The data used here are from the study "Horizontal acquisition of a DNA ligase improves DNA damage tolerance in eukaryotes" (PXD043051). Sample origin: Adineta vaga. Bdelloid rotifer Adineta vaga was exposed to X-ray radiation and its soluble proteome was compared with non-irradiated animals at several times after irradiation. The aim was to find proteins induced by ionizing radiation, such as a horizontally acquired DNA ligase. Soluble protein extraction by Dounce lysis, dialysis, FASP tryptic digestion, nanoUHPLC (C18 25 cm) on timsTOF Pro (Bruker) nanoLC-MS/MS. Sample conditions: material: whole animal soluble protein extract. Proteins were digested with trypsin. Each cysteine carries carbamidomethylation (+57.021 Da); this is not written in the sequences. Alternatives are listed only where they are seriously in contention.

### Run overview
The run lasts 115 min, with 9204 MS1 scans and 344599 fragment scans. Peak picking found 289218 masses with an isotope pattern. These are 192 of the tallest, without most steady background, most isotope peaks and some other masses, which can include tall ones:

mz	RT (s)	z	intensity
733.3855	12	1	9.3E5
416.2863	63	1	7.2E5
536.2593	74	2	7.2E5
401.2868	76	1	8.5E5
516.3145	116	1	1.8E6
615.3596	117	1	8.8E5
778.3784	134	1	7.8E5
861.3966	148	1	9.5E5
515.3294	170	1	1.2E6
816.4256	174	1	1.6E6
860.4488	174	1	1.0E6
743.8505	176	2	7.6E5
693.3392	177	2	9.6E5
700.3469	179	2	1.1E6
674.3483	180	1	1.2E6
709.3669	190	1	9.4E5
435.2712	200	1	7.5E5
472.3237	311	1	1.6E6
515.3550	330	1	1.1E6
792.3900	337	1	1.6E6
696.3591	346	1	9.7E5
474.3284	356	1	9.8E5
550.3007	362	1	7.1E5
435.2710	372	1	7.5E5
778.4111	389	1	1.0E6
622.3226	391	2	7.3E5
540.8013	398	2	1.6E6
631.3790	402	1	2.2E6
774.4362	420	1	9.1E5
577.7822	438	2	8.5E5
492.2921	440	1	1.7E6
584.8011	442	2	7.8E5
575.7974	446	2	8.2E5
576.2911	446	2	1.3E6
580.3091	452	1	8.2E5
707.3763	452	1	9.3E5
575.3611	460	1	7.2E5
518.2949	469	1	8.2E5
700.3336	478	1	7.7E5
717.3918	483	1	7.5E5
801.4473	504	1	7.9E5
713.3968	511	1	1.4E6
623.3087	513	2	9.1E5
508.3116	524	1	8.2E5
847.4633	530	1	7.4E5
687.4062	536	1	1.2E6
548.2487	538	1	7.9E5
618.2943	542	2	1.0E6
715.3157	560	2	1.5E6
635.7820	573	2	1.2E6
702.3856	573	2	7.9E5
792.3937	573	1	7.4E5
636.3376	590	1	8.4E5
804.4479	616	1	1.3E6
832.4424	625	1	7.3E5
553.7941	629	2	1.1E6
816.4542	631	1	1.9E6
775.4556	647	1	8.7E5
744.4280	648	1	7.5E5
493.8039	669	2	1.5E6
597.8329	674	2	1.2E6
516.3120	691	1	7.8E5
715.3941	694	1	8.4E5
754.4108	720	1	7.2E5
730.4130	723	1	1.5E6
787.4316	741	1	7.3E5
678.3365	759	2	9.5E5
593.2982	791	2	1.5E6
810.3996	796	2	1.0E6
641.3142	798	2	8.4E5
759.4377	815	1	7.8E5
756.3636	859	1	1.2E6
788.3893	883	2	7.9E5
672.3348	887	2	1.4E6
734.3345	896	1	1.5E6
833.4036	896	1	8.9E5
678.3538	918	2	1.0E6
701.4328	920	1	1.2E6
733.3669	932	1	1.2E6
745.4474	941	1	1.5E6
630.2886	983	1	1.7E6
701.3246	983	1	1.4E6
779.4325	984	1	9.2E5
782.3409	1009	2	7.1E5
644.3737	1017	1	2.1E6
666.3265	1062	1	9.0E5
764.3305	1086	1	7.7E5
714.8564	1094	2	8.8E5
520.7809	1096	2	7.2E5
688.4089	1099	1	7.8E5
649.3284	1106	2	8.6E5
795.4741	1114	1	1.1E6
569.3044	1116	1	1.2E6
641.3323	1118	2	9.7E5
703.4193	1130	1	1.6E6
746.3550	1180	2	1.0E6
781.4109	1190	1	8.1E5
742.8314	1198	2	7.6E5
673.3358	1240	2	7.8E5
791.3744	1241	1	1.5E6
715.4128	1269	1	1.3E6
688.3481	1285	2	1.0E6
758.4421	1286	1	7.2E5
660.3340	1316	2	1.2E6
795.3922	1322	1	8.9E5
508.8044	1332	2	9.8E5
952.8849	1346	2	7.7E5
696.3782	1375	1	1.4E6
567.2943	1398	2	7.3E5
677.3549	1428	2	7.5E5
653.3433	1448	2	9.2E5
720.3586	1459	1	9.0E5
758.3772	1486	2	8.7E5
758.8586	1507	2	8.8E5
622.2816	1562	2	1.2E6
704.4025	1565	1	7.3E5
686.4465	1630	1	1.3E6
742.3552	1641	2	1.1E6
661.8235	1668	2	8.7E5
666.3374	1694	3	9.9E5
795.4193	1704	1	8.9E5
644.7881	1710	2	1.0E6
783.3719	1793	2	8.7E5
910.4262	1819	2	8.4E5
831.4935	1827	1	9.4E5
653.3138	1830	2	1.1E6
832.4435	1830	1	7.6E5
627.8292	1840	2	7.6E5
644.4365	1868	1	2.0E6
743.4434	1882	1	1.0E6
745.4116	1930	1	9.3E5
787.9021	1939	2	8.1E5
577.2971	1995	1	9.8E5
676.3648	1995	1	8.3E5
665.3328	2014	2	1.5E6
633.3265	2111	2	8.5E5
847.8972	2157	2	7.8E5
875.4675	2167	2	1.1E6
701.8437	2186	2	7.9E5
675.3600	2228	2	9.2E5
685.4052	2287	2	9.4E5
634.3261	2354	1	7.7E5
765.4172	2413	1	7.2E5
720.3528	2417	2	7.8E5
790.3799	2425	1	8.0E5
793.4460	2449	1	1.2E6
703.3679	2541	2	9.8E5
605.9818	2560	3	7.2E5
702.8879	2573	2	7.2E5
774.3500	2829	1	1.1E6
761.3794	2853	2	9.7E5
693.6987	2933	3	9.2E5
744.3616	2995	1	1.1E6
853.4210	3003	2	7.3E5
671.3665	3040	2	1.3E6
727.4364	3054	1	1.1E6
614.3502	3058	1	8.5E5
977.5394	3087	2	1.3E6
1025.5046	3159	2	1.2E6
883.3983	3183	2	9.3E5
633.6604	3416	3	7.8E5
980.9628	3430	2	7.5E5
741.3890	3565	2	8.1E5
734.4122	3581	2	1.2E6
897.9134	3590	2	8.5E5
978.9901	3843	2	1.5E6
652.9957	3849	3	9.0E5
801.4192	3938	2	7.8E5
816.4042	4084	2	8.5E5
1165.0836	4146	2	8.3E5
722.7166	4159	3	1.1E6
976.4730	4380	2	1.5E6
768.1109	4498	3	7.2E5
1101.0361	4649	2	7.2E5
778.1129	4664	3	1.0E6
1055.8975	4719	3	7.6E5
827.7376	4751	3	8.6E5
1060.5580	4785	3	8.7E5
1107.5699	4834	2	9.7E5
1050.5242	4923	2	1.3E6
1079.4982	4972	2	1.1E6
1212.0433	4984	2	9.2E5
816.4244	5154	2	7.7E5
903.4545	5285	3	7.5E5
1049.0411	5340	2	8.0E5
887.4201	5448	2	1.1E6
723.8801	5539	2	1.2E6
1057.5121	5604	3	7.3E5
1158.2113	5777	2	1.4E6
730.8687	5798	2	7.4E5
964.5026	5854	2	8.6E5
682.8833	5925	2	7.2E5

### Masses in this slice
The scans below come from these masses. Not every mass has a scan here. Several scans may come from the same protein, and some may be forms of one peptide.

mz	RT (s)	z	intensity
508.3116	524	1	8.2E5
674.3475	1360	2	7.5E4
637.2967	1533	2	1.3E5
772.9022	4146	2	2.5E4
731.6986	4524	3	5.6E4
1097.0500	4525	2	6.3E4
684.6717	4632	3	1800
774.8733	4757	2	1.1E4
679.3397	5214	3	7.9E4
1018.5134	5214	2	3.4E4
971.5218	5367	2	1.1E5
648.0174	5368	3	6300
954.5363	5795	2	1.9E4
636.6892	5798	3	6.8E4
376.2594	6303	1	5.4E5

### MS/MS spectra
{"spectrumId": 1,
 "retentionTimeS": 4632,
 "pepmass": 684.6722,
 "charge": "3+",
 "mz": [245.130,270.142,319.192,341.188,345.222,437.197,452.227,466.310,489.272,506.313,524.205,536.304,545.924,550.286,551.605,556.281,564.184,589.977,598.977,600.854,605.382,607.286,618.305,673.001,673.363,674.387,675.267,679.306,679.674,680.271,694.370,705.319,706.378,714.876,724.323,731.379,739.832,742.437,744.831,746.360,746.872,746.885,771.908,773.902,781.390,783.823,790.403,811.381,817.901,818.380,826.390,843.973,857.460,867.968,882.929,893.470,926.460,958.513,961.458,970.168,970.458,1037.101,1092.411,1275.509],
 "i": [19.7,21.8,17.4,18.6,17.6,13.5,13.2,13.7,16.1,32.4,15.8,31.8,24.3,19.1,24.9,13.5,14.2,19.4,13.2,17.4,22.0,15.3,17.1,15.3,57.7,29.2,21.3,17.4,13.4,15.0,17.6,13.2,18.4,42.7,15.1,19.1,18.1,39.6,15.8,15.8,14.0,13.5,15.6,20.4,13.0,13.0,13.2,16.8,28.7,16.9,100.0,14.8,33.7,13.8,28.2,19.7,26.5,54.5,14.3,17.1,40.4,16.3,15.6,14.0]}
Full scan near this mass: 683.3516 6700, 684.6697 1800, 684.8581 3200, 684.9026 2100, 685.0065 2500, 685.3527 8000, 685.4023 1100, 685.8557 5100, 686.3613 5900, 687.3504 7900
Annotated peaks:
- 270.142: b3-H2O
- 506.313: y4
- 536.304: y9 2+
- 605.382: y5
- 724.323: b12 2+
- 742.437: y6
- 746.360: y12 2+
- 826.390: y13 2+
- 857.460: y7
- 882.929: y14 2+
- 926.460: y15 2+
- 958.513: y8
- 961.458: y16-NH3 2+
Best hit: LSSLCM(+15.99)SWLTDHVFAIR
Confidence in the match: near certain

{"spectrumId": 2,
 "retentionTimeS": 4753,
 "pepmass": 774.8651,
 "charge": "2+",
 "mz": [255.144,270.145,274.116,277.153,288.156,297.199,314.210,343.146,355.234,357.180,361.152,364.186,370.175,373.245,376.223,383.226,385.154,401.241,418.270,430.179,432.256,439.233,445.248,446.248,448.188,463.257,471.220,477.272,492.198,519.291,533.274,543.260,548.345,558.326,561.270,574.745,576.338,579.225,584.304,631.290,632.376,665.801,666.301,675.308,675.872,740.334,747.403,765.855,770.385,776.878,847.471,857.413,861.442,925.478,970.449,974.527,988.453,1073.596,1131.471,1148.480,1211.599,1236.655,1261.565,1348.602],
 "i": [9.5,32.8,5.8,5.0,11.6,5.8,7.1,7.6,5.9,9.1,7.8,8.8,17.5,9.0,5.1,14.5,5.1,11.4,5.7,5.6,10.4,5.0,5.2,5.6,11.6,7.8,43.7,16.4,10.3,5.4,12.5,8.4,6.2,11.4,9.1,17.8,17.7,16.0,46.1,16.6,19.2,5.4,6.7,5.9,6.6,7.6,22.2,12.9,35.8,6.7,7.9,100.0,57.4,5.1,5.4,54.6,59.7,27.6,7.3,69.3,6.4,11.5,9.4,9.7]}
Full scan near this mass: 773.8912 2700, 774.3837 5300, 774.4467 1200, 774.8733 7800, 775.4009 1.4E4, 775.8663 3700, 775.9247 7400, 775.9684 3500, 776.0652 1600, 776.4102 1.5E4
Annotated peaks:
- 255.144: y2
- 270.145: b3-H2O
- 274.116: internal SW
- 288.156: b3
- 343.146: internal SLC-H2O
- 361.152: internal SLC
- 370.175: y3
- 373.245: a4
- 383.226: b4-H2O
- 401.241: b4
- 448.188: internal SSLC
- 471.220: y4
- 492.198: internal SLCM
- 533.274: a5
- 543.260: b5-H2O
- 561.270: b5
- 574.745: y9 2+
- 584.304: y5
- 631.290: y10 2+
- 665.801: y11-H2O 2+
- 666.301: y11-H2O 2+ isotope
- 765.855: parent-H2O 2+
- 770.385: y6
- 857.413: y7
- 970.449: y8-H2O
- 988.453: y8
- 1148.480: y9
- 1261.565: y10
- 1348.602: y11
Best hit: LSSLCMSWLTDHV
Confidence in the match: near certain

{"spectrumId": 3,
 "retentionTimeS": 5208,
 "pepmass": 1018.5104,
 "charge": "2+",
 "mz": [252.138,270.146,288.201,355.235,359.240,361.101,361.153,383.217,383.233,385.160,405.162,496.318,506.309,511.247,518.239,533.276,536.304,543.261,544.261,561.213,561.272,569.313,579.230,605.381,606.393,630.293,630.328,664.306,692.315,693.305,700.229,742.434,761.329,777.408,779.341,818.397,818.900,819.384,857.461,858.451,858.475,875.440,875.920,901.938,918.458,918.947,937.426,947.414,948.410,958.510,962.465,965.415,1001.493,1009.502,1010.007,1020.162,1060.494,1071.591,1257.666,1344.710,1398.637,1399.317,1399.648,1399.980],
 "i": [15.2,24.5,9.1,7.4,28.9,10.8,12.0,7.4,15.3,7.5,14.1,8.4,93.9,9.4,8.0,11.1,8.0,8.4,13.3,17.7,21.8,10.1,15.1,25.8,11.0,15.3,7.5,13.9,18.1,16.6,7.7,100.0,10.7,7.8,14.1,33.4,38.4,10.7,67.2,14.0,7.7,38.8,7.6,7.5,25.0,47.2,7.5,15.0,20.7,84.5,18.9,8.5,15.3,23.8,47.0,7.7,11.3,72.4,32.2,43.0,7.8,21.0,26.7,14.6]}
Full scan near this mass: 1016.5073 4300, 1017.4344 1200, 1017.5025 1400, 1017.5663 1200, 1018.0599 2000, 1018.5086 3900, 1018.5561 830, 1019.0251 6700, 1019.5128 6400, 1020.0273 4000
Against scan 1, this peptide measures about 15.99 Da lighter. Recurring here: scan 1's y4, y5, y6, y7, y8 and y9 2+. Shifted by that mass, divided by the ion's charge: scan 1's y13 2+ to 818.397, y15 2+ to 918.458.
Annotated peaks:
- 270.146: b3-H2O
- 288.201: y2
- 359.240: y3
- 361.153: internal SLC
- 383.233: b4-H2O
- 405.162: internal LCM
- 506.309: y4
- 518.239: internal MSWL
- 533.276: a5
- 536.304: y9 2+
- 543.261: b5-H2O
- 561.272: b5
- 605.381: y5
- 692.315: b6
- 742.434: y6
- 761.329: b7-H2O
- 779.341: b7
- 818.397: y13 2+
- 818.900: y13 2+ isotope
- 857.461: y7
- 918.458: y15 2+
- 937.426: a8
- 947.414: b8-H2O
- 958.510: y8
- 965.415: b8
- 1009.502: parent-H2O 2+
- 1010.007: parent-NH3 2+
- 1060.494: b9-H2O
- 1071.591: y9
- 1257.666: y10
- 1344.710: y11
Best hit: LSSLCMSWLTDHVFAIR
Confidence in the match: near certain

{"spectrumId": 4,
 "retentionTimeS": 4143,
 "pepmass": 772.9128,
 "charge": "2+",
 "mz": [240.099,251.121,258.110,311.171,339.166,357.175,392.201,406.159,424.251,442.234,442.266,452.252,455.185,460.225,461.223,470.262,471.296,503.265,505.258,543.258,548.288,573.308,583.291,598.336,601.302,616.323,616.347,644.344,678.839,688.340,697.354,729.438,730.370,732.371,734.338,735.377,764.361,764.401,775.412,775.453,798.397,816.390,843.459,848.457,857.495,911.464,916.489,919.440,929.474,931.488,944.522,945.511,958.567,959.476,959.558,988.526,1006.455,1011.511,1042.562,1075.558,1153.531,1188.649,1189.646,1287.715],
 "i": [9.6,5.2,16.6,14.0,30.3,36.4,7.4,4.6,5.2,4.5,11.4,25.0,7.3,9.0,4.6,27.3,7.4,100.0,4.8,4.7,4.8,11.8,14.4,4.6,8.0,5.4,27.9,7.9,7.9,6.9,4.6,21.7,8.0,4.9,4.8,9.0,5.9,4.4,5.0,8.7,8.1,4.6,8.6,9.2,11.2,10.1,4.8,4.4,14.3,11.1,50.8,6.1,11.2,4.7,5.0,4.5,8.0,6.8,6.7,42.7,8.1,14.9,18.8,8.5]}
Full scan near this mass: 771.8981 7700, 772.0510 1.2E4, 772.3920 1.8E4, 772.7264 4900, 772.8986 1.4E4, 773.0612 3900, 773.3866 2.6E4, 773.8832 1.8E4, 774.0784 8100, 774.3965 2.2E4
Annotated peaks:
- 240.099: b2-H2O
- 258.110: b2
- 339.166: b3-H2O
- 357.175: b3
- 442.266: a4
- 452.252: b4-H2O
- 460.225: internal IM(+15.99)AQ
- 470.262: b4
- 503.265: y4
- 616.347: y5
- 688.340: b6
- 729.438: y6
- 764.401: parent-NH3 2+
- 798.397: b7-H2O
- 816.390: b7
- 857.495: y7
- 911.464: b8-H2O
- 929.474: b8
- 1042.562: b9
- 1075.558: y9
- 1188.649: y10
- 1189.646: y10 isotope
- 1287.715: y11
Best hit: EQVIM(+15.99)AQILPCVK
Confidence in the match: near certain

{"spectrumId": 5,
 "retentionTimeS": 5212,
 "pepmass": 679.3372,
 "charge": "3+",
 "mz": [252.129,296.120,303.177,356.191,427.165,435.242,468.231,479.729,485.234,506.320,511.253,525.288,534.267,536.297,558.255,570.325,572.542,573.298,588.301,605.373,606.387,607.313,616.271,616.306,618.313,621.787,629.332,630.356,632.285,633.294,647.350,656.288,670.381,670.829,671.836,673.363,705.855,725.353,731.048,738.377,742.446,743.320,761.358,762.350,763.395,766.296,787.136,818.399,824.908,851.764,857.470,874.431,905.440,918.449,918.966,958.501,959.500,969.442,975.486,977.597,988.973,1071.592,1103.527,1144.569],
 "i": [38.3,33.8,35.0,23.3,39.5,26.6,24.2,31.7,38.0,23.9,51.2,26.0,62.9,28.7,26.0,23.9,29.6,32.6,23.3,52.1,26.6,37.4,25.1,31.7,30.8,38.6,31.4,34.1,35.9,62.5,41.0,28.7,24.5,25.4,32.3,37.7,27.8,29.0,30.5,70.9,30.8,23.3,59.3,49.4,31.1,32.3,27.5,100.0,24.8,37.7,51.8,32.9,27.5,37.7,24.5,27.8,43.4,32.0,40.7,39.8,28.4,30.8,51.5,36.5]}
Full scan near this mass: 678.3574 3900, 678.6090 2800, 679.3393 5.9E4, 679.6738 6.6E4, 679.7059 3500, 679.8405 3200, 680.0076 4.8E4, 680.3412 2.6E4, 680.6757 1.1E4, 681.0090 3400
Same neutral mass as scan 3, at another charge and at about the same time. Shared peaks include scan 3's y5, y6, y7, y8, y9, y9 2+, y13 2+ and y15 2+.
Annotated peaks:
- 536.297: y9 2+
- 605.373: y5
- 629.332: y10 2+
- 738.377: y12 2+
- 742.446: y6
- 818.399: y13 2+
- 857.470: y7
- 918.449: y15 2+
- 958.501: y8
- 1071.592: y9
Best hit: LSSLCMSWLTDHVFAIR
Confidence in the match: very likely

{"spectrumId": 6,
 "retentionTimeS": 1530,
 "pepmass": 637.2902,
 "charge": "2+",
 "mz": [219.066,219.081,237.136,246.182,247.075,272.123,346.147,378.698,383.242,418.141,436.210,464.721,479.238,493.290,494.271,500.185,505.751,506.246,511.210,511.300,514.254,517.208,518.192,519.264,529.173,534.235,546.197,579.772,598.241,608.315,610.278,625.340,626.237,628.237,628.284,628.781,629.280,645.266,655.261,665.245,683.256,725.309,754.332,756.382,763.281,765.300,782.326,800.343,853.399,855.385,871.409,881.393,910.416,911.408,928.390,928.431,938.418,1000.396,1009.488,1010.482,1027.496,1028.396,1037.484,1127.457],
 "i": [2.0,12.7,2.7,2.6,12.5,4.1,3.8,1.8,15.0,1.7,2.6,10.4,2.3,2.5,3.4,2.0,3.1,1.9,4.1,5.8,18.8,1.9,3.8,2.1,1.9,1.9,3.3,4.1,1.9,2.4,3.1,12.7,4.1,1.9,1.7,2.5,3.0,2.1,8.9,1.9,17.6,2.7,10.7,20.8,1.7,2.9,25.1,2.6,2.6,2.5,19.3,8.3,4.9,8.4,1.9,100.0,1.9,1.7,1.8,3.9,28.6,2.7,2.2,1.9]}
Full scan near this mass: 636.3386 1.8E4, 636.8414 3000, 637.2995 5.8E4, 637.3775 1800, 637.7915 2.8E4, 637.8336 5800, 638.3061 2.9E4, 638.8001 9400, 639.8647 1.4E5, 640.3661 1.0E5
Annotated peaks:
- 219.081: a2
- 237.136: internal HV
- 246.182: y2
- 247.075: b2
- 272.123: internal VGD
- 346.147: b3
- 378.698: y6 2+
- 383.242: y3
- 418.141: internal GDMN
- 436.210: y7 2+
- 464.721: y8 2+
- 479.238: internal NQHV
- 493.290: y4-H2O
- 494.271: y4-NH3
- 500.185: b5-H2O
- 511.210: internal MNQH
- 511.300: y4
- 514.254: y9 2+
- 518.192: b5
- 579.772: y10 2+
- 608.315: y5-NH3
- 625.340: y5
- 628.284: parent-H2O 2+
- 628.781: parent-NH3 2+
- 629.280: parent-NH3 2+ isotope
- 756.382: y6
- 763.281: b7
- 853.399: y7-H2O
- 871.409: y7
- 910.416: y8-H2O
- 911.408: y8-NH3
- 928.431: y8
- 1000.396: a9
- 1009.488: y9-H2O
- 1010.482: y9-NH3
- 1027.496: y9
- 1028.396: b9
- 1127.457: b10
Best hit: DMVGDMNQHVK
Confidence in the match: near certain

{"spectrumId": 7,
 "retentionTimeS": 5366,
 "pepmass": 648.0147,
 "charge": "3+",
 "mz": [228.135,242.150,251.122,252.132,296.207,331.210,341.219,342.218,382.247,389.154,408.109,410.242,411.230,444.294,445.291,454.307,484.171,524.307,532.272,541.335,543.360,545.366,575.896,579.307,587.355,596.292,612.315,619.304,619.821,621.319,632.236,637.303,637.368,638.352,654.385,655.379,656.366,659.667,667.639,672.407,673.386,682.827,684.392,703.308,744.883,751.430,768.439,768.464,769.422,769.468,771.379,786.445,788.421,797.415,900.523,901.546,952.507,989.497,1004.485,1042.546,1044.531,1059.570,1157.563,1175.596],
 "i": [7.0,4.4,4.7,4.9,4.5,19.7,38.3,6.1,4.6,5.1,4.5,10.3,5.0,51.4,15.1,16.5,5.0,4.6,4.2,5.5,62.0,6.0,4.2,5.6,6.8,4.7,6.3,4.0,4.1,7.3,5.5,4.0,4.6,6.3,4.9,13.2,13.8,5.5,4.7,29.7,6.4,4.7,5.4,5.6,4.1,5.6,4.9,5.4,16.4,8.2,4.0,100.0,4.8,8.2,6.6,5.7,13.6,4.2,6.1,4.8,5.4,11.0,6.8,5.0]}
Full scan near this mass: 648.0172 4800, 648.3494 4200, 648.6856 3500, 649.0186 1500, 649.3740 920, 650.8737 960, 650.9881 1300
Annotated peaks:
- 228.135: b2
- 331.210: y3
- 341.219: b3
- 444.294: y4
- 454.307: b4
- 524.307: b5-NH3
- 541.335: b5
- 543.360: y5
- 637.368: b6-H2O
- 638.352: b6-NH3
- 655.379: b6
- 672.407: y6
- 744.883: y13 2+
- 751.430: b7-NH3
- 768.439: y7-H2O
- 768.464: b7
- 769.422: y7-NH3
- 786.445: y7
- 1042.546: y9-NH3
- 1059.570: y9
- 1157.563: y10-NH3
Best hit: LNIISNLDCINEVIGVR
Confidence in the match: very likely

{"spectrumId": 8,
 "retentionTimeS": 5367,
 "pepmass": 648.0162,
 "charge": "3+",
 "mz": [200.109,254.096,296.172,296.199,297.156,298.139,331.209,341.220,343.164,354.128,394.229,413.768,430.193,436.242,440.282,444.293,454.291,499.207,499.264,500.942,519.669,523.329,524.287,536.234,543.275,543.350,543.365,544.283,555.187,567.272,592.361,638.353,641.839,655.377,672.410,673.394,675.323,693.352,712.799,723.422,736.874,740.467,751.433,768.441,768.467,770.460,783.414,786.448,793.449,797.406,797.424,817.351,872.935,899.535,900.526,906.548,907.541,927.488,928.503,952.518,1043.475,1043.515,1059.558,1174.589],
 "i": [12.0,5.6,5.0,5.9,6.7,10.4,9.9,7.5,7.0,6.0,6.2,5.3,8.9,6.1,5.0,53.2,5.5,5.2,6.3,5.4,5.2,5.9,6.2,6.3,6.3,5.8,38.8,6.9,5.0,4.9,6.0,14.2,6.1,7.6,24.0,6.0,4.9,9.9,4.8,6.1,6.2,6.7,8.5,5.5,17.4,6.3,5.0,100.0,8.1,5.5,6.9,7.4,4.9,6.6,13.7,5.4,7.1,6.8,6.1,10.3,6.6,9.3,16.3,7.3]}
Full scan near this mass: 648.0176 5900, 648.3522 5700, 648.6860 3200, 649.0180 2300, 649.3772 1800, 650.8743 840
Same precursor as scan 7 and at about the same time. The peaks in common include that scan's b6, b7, y3, y4, y5, y6, y7 and y9.
Annotated peaks:
- 331.209: y3
- 341.220: b3
- 343.164: internal NLD
- 430.193: internal SNLD
- 444.293: y4
- 523.329: b5-H2O
- 543.365: y5
- 638.353: b6-NH3
- 655.377: b6
- 672.410: y6
- 740.467: a7
- 751.433: b7-NH3
- 768.441: y7-H2O
- 768.467: b7
- 786.448: y7
- 899.535: y8
- 1043.515: b9
- 1059.558: y9
- 1174.589: y10
Best hit: LNIISNLDCINEVIGVR
Confidence in the match: near certain

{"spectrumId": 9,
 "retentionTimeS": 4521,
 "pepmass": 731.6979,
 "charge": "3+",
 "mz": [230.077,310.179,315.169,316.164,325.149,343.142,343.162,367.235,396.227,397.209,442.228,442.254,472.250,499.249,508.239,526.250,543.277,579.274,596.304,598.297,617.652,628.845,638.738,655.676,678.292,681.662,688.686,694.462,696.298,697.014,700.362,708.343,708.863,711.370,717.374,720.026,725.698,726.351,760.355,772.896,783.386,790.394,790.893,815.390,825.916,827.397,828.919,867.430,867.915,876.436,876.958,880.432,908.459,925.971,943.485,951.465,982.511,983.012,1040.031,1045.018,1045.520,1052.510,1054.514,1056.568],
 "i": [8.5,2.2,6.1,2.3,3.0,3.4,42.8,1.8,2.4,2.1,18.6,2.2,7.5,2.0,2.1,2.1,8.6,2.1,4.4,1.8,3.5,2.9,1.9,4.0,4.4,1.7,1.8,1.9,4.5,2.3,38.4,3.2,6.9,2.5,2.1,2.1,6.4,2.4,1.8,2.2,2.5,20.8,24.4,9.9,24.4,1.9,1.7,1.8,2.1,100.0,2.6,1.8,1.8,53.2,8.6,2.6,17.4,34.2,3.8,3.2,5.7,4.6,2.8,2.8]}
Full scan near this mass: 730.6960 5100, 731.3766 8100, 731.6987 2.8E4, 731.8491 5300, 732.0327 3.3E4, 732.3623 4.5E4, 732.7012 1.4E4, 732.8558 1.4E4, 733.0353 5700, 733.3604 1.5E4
Annotated peaks:
- 230.077: b2
- 315.169: a3
- 325.149: b3-H2O
- 343.162: b3
- 442.228: b4
- 472.250: y8 2+
- 526.250: b5-NH3
- 543.277: b5
- 596.304: b6-H2O
- 617.652: y16 3+
- 628.845: y11 2+
- 700.362: y6
- 708.863: y12 2+
- 725.698: parent-H2O 3+
- 760.355: b7-NH3
- 790.394: y13 2+
- 790.893: y13 2+ isotope
- 815.390: y7
- 825.916: y14 2+
- 867.430: y15-H2O 2+
- 867.915: y15-NH3 2+
- 876.436: y15 2+
- 925.971: y16 2+
- 943.485: y8
- 982.511: y17 2+
- 983.012: y17 2+ isotope
- 1040.031: y18 2+
- 1056.568: y9
Best hit: NDLVTAYCSLLKDPEAEVR
Confidence in the match: near certain

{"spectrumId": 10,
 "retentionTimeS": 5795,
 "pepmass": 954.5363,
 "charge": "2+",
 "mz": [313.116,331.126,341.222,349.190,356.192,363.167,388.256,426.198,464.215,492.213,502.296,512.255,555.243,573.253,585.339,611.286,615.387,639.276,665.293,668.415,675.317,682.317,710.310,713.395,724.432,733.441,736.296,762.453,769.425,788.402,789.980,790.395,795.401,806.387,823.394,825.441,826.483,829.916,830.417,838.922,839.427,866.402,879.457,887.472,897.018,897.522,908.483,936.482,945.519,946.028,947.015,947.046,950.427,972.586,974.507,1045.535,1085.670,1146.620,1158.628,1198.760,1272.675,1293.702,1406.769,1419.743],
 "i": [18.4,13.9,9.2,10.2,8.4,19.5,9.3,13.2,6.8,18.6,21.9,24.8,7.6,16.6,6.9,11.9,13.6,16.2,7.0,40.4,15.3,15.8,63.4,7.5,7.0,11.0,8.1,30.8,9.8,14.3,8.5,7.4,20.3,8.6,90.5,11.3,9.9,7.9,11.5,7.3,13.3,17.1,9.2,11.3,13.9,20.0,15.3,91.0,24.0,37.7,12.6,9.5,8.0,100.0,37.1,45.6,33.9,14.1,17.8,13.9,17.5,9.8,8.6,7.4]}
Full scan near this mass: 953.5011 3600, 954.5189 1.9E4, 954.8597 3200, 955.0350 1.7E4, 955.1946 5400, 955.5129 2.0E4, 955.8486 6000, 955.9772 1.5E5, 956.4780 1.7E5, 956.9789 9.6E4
Annotated peaks:
- 313.116: b3-H2O
- 331.126: b3
- 356.192: internal LNQ
- 388.256: y3
- 426.198: b4-H2O
- 502.296: y4
- 555.243: b5-H2O
- 573.253: b5
- 585.339: internal PLFLN
- 615.387: y5
- 668.415: y11 2+
- 682.317: a6
- 710.310: b6
- 724.432: y12-NH3 2+
- 762.453: y6
- 795.401: a7
- 823.394: b7
- 897.018: y15 2+
- 897.522: y15 2+ isotope
- 908.483: a8
- 936.482: b8
- 945.519: parent-H2O 2+
- 946.028: parent-NH3 2+
- 972.586: y8
- 1085.670: y9
- 1146.620: b10
- 1198.760: y10
- 1293.702: b11
- 1406.769: b12
Best hit: DNTLEHLLPLFLNQLK
Confidence in the match: near certain

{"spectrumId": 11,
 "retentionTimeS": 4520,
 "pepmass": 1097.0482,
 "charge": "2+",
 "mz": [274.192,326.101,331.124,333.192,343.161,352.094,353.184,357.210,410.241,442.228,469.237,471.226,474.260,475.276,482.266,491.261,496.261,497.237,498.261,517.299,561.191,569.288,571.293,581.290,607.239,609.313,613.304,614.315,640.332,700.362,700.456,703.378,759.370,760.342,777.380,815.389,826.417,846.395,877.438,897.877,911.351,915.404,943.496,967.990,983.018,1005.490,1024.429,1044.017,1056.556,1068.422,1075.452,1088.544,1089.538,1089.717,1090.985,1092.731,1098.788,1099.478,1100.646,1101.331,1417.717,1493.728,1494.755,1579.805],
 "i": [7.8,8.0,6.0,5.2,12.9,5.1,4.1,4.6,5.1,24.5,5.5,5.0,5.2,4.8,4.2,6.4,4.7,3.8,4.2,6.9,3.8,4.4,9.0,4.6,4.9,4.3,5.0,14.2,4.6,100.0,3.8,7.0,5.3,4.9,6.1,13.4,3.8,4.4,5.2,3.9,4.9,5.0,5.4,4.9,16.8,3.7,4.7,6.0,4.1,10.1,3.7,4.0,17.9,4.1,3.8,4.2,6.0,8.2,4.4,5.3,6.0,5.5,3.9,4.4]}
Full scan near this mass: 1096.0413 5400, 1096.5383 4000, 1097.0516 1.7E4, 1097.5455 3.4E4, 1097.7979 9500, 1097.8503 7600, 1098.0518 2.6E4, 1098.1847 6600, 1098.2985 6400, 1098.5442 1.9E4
The same neutral mass as scan 9, at another charge and at about the same time. The peaks in common include scan 9's b3, b4, y6, y7, y8 and y9.
Annotated peaks:
- 274.192: y2
- 343.161: b3
- 357.210: internal LKD
- 442.228: b4
- 474.260: y4
- 614.315: b6
- 700.362: y6
- 759.370: b7-H2O
- 760.342: b7-NH3
- 777.380: b7
- 815.389: y7
- 943.496: y8
- 1024.429: b9
- 1056.556: y9
- 1088.544: parent-NH3 2+
- 1493.728: b13
- 1579.805: y13
Best hit: NDLVTAYCSLLKDPEAEVR
Confidence in the match: near certain

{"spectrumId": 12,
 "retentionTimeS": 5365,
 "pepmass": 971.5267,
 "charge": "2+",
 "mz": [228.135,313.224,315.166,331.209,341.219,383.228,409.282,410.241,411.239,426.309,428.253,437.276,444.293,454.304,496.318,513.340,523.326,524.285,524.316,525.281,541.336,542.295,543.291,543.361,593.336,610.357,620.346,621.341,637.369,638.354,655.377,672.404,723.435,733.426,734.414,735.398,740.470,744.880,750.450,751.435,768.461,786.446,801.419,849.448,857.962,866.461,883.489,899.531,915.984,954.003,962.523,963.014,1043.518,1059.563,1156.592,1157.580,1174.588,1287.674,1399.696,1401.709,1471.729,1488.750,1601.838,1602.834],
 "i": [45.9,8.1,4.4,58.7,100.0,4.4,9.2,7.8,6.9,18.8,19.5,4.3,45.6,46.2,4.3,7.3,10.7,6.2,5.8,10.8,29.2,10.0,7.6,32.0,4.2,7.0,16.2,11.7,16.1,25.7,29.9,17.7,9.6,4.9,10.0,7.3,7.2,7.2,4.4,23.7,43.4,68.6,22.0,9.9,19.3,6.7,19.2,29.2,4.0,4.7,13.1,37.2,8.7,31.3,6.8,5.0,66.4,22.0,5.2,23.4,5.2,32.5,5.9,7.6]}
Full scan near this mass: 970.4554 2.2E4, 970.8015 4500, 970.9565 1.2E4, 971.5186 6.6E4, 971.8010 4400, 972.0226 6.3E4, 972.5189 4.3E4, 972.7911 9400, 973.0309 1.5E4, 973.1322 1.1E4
Same neutral mass as scan 8, in a different charge state and at about the same time. Recurring here: scan 8's y3, y4, y5, y6, y7, y8, y9 and y10.
Annotated peaks:
- 228.135: b2
- 313.224: a3
- 315.166: internal ISN
- 331.209: y3
- 341.219: b3
- 426.309: a4
- 428.253: internal NIIS
- 437.276: b4-NH3
- 444.293: y4
- 454.304: b4
- 513.340: a5
- 523.326: b5-H2O
- 541.336: b5
- 543.361: y5
- 637.369: b6-H2O
- 638.354: b6-NH3
- 655.377: b6
- 672.404: y6
- 740.470: a7
- 744.880: y13 2+
- 750.450: b7-H2O
- 751.435: b7-NH3
- 768.461: b7
- 786.446: y7
- 801.419: y14 2+
- 849.448: y15-NH3 2+
- 857.962: y15 2+
- 866.461: b8-NH3
- 883.489: b8
- 899.531: y8
- 962.523: parent-H2O 2+
- 963.014: parent-NH3 2+
- 1043.518: b9
- 1059.563: y9
- 1174.588: y10
- 1287.674: y11
- 1399.696: b12
- 1401.709: y12
- 1471.729: y13-NH3
- 1488.750: y13
- 1601.838: y14
- 1602.834: y14 isotope
Best hit: LNIISNLDCINEVIGVR
Confidence in the match: near certain

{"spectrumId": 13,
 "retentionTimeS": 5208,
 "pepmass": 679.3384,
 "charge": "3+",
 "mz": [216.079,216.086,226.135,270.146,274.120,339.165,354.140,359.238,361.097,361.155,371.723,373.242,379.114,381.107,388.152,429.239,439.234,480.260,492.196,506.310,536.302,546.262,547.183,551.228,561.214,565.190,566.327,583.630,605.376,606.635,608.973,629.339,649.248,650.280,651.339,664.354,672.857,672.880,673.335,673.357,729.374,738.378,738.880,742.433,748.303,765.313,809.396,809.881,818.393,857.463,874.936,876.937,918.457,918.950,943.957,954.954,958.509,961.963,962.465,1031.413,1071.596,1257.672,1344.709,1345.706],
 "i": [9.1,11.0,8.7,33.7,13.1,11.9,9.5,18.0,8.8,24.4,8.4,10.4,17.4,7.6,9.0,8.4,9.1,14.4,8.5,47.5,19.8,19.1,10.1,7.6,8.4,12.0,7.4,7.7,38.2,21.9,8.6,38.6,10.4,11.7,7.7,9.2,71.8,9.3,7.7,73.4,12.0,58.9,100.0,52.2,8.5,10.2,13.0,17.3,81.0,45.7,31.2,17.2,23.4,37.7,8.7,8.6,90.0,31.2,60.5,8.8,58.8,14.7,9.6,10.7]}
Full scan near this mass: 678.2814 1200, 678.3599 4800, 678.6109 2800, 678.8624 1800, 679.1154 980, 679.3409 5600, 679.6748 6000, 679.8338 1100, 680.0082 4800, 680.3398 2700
Same precursor as scan 5 and at about the same time. Recurring here: scan 5's y7, y8, y9, y9 2+, y10 2+, y12 2+, y13 2+ and y15 2+.
Annotated peaks:
- 270.146: b3-H2O
- 274.120: internal LC
- 354.140: internal TDH
- 359.238: y3
- 361.155: internal SLC
- 371.723: y6 2+
- 379.114: internal CMS
- 429.239: y7 2+
- 492.196: internal SLCM
- 506.310: y4
- 536.302: y9 2+
- 565.190: internal CMSW
- 583.630: y14 3+
- 605.376: y5
- 629.339: y10 2+
- 672.857: y11 2+
- 673.335: parent-H2O 3+
- 673.357: y11 2+ isotope
- 729.374: y12-H2O 2+
- 738.378: y12 2+
- 738.880: y12 2+ isotope
- 742.433: y6
- 809.396: y13-H2O 2+
- 809.881: y13-NH3 2+
- 818.393: y13 2+
- 857.463: y7
- 874.936: y14 2+
- 918.457: y15 2+
- 918.950: y15 2+ isotope
- 958.509: y8
- 961.963: y16 2+
- 962.465: y16 2+ isotope
- 1071.596: y9
- 1257.672: y10
- 1344.709: y11
- 1345.706: y11 isotope
Best hit: LSSLCMSWLTDHVFAIR
Confidence in the match: near certain

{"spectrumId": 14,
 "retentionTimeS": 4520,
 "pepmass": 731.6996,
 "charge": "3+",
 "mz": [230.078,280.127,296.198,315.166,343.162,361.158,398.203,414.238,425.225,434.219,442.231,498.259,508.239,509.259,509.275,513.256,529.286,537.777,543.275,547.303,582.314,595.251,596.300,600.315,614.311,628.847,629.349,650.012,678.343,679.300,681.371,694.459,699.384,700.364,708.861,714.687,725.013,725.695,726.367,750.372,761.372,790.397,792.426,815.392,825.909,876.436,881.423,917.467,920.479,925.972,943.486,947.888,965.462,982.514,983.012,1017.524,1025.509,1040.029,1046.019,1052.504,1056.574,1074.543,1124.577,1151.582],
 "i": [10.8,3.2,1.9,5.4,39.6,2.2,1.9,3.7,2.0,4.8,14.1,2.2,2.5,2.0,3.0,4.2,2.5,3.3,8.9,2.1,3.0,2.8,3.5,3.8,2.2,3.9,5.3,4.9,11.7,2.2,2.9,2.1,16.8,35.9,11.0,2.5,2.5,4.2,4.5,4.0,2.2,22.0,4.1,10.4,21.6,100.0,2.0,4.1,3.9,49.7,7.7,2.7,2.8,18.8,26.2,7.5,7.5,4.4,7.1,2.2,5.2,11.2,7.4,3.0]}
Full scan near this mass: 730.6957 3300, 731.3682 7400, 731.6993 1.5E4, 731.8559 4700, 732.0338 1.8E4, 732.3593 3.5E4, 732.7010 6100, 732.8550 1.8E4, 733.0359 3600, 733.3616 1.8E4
The same neutral mass as scan 11, in a different charge state and at about the same time. Recurring here: scan 11's b3, b4, b6, y6, y7, y8 and y9.
Annotated peaks:
- 230.078: b2
- 315.166: a3
- 343.162: b3
- 414.238: a4
- 442.231: b4
- 543.275: b5
- 596.300: b6-H2O
- 614.311: b6
- 628.847: y11 2+
- 629.349: y11 2+ isotope
- 700.364: y6
- 708.861: y12 2+
- 725.695: parent-H2O 3+
- 790.397: y13 2+
- 815.392: y7
- 825.909: y14 2+
- 876.436: y15 2+
- 917.467: y16-NH3 2+
- 925.972: y16 2+
- 943.486: y8
- 982.514: y17 2+
- 983.012: y17 2+ isotope
- 1040.029: y18 2+
- 1056.574: y9
Best hit: NDLVTAYCSLLKDPEAEVR
Confidence in the match: near certain

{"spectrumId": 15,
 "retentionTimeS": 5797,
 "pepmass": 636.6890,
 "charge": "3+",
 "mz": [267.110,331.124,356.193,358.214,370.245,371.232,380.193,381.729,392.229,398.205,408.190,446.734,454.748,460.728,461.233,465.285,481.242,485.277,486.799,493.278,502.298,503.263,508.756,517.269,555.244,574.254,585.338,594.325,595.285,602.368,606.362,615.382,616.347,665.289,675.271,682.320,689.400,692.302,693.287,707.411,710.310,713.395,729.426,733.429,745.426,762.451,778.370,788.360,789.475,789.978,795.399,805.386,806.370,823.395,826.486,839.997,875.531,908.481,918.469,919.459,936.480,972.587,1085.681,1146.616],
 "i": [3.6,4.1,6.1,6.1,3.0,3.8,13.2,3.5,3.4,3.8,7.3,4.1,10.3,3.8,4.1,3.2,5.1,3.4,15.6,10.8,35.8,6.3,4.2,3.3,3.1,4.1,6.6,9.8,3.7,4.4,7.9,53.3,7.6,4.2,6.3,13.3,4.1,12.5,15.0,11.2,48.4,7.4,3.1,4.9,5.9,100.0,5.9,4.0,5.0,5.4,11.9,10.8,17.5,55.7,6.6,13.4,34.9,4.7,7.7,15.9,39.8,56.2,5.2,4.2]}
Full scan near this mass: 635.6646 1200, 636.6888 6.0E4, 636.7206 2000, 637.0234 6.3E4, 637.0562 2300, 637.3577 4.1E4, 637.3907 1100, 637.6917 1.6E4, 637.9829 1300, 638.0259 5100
The same neutral mass as scan 10, at another charge and at about the same time. The peaks in common include that scan's b7, b8, b10, y4, y5, y6, y8 and y9.
Annotated peaks:
- 267.110: internal EH
- 331.124: b3
- 356.193: internal LNQ
- 358.214: internal PLF
- 370.245: y3-H2O
- 371.232: y3-NH3
- 380.193: internal LEH
- 381.729: y6 2+
- 481.242: internal TLEH
- 486.799: y8 2+
- 493.278: internal LEHL
- 502.298: y4
- 503.263: internal FLNQ
- 508.756: b9-NH3 2+
- 517.269: b9 2+
- 555.244: b5-H2O
- 585.338: internal PLFLN
- 615.382: y5
- 682.320: a6
- 692.302: b6-H2O
- 693.287: b6-NH3
- 710.310: b6
- 713.395: internal PLFLNQ
- 745.426: y6-NH3
- 762.451: y6
- 789.475: y13 2+
- 789.978: y13 2+ isotope
- 795.399: a7
- 805.386: b7-H2O
- 806.370: b7-NH3
- 823.395: b7
- 839.997: y14 2+
- 875.531: y7
- 908.481: a8
- 918.469: b8-H2O
- 919.459: b8-NH3
- 936.480: b8
- 972.587: y8
- 1085.681: y9
- 1146.616: b10
Best hit: DNTLEHLLPLFLNQLK
Confidence in the match: near certain

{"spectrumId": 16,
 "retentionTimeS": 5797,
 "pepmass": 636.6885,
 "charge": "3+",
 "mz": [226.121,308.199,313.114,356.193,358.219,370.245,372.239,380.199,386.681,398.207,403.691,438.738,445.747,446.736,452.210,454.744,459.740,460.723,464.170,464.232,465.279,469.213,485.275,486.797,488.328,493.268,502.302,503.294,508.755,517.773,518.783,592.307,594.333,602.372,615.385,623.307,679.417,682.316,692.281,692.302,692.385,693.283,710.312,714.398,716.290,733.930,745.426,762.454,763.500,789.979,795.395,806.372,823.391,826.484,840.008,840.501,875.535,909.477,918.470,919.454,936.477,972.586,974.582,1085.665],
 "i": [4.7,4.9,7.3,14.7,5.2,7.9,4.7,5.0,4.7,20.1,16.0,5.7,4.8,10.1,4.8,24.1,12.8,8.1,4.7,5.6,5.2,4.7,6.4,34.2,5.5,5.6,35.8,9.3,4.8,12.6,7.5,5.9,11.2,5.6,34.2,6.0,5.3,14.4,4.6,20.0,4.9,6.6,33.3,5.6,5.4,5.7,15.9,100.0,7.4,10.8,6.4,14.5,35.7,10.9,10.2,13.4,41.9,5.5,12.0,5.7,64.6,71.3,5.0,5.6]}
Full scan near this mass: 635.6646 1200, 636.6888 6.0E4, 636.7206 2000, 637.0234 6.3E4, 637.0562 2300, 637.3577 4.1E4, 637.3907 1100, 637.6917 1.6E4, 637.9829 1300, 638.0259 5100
The same precursor as scan 15 and at about the same time. The peaks in common include that scan's y4, y5, y6, y7, y8, y8 2+, y9 and y14 2+.
Annotated peaks:
- 308.199: y5 2+
- 313.114: b3-H2O
- 356.193: internal LNQ
- 370.245: y3-H2O
- 403.691: b7-NH3 2+
- 459.740: b8-H2O 2+
- 485.275: y4-NH3
- 486.797: y8 2+
- 502.302: y4
- 508.755: b9-NH3 2+
- 615.385: y5
- 682.316: a6
- 692.302: b6-H2O
- 693.283: b6-NH3
- 710.312: b6
- 745.426: y6-NH3
- 762.454: y6
- 806.372: b7-NH3
- 823.391: b7
- 840.008: y14 2+
- 875.535: y7
- 918.470: b8-H2O
- 919.454: b8-NH3
- 936.477: b8
- 972.586: y8
- 1085.665: y9
Best hit: DNTLEHLLPLFLNQLK
Confidence in the match: near certain

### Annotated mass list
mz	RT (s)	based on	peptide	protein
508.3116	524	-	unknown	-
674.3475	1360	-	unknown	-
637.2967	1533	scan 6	DMVGDMNQHVK	Protein HGH1 homolog (A0A815UZP4)
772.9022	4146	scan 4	EQVIM(+15.99)AQILPCVK	Protein HGH1 homolog (A0A815UZP4)
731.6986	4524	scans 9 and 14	NDLVTAYCSLLKDPEAEVR	Protein HGH1 homolog (A0A815UZP4)
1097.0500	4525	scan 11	NDLVTAYCSLLKDPEAEVR	Protein HGH1 homolog (A0A815UZP4)
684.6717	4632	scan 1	LSSLCM(+15.99)SWLTDHVFAIR	Protein HGH1 homolog (A0A815UZP4)
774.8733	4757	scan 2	LSSLCMSWLTDHV	Protein HGH1 homolog (A0A815UZP4)
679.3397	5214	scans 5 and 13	LSSLCMSWLTDHVFAIR	Protein HGH1 homolog (A0A815UZP4)
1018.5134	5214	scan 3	LSSLCMSWLTDHVFAIR	Protein HGH1 homolog (A0A815UZP4)
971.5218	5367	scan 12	LNIISNLDCINEVIGVR	Protein HGH1 homolog (A0A815UZP4)
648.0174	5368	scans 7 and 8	LNIISNLDCINEVIGVR	Protein HGH1 homolog (A0A815UZP4)
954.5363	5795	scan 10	DNTLEHLLPLFLNQLK	Protein HGH1 homolog (A0A815UZP4)
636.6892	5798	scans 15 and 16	DNTLEHLLPLFLNQLK	Protein HGH1 homolog (A0A815UZP4)
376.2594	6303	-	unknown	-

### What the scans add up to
- Scans 1, 2, 3, 4, 5, 6, 7, 8, 9, 10, 11, 12, 13, 14, 15 and 16: 7 peptides of Protein HGH1 homolog (BJG266_LOCUS28653, A0A815UZP4, Adineta steineri). These scans cover residues 283-301, 321-344, 361-376, 384-400 and 445-461 of its 991 residues.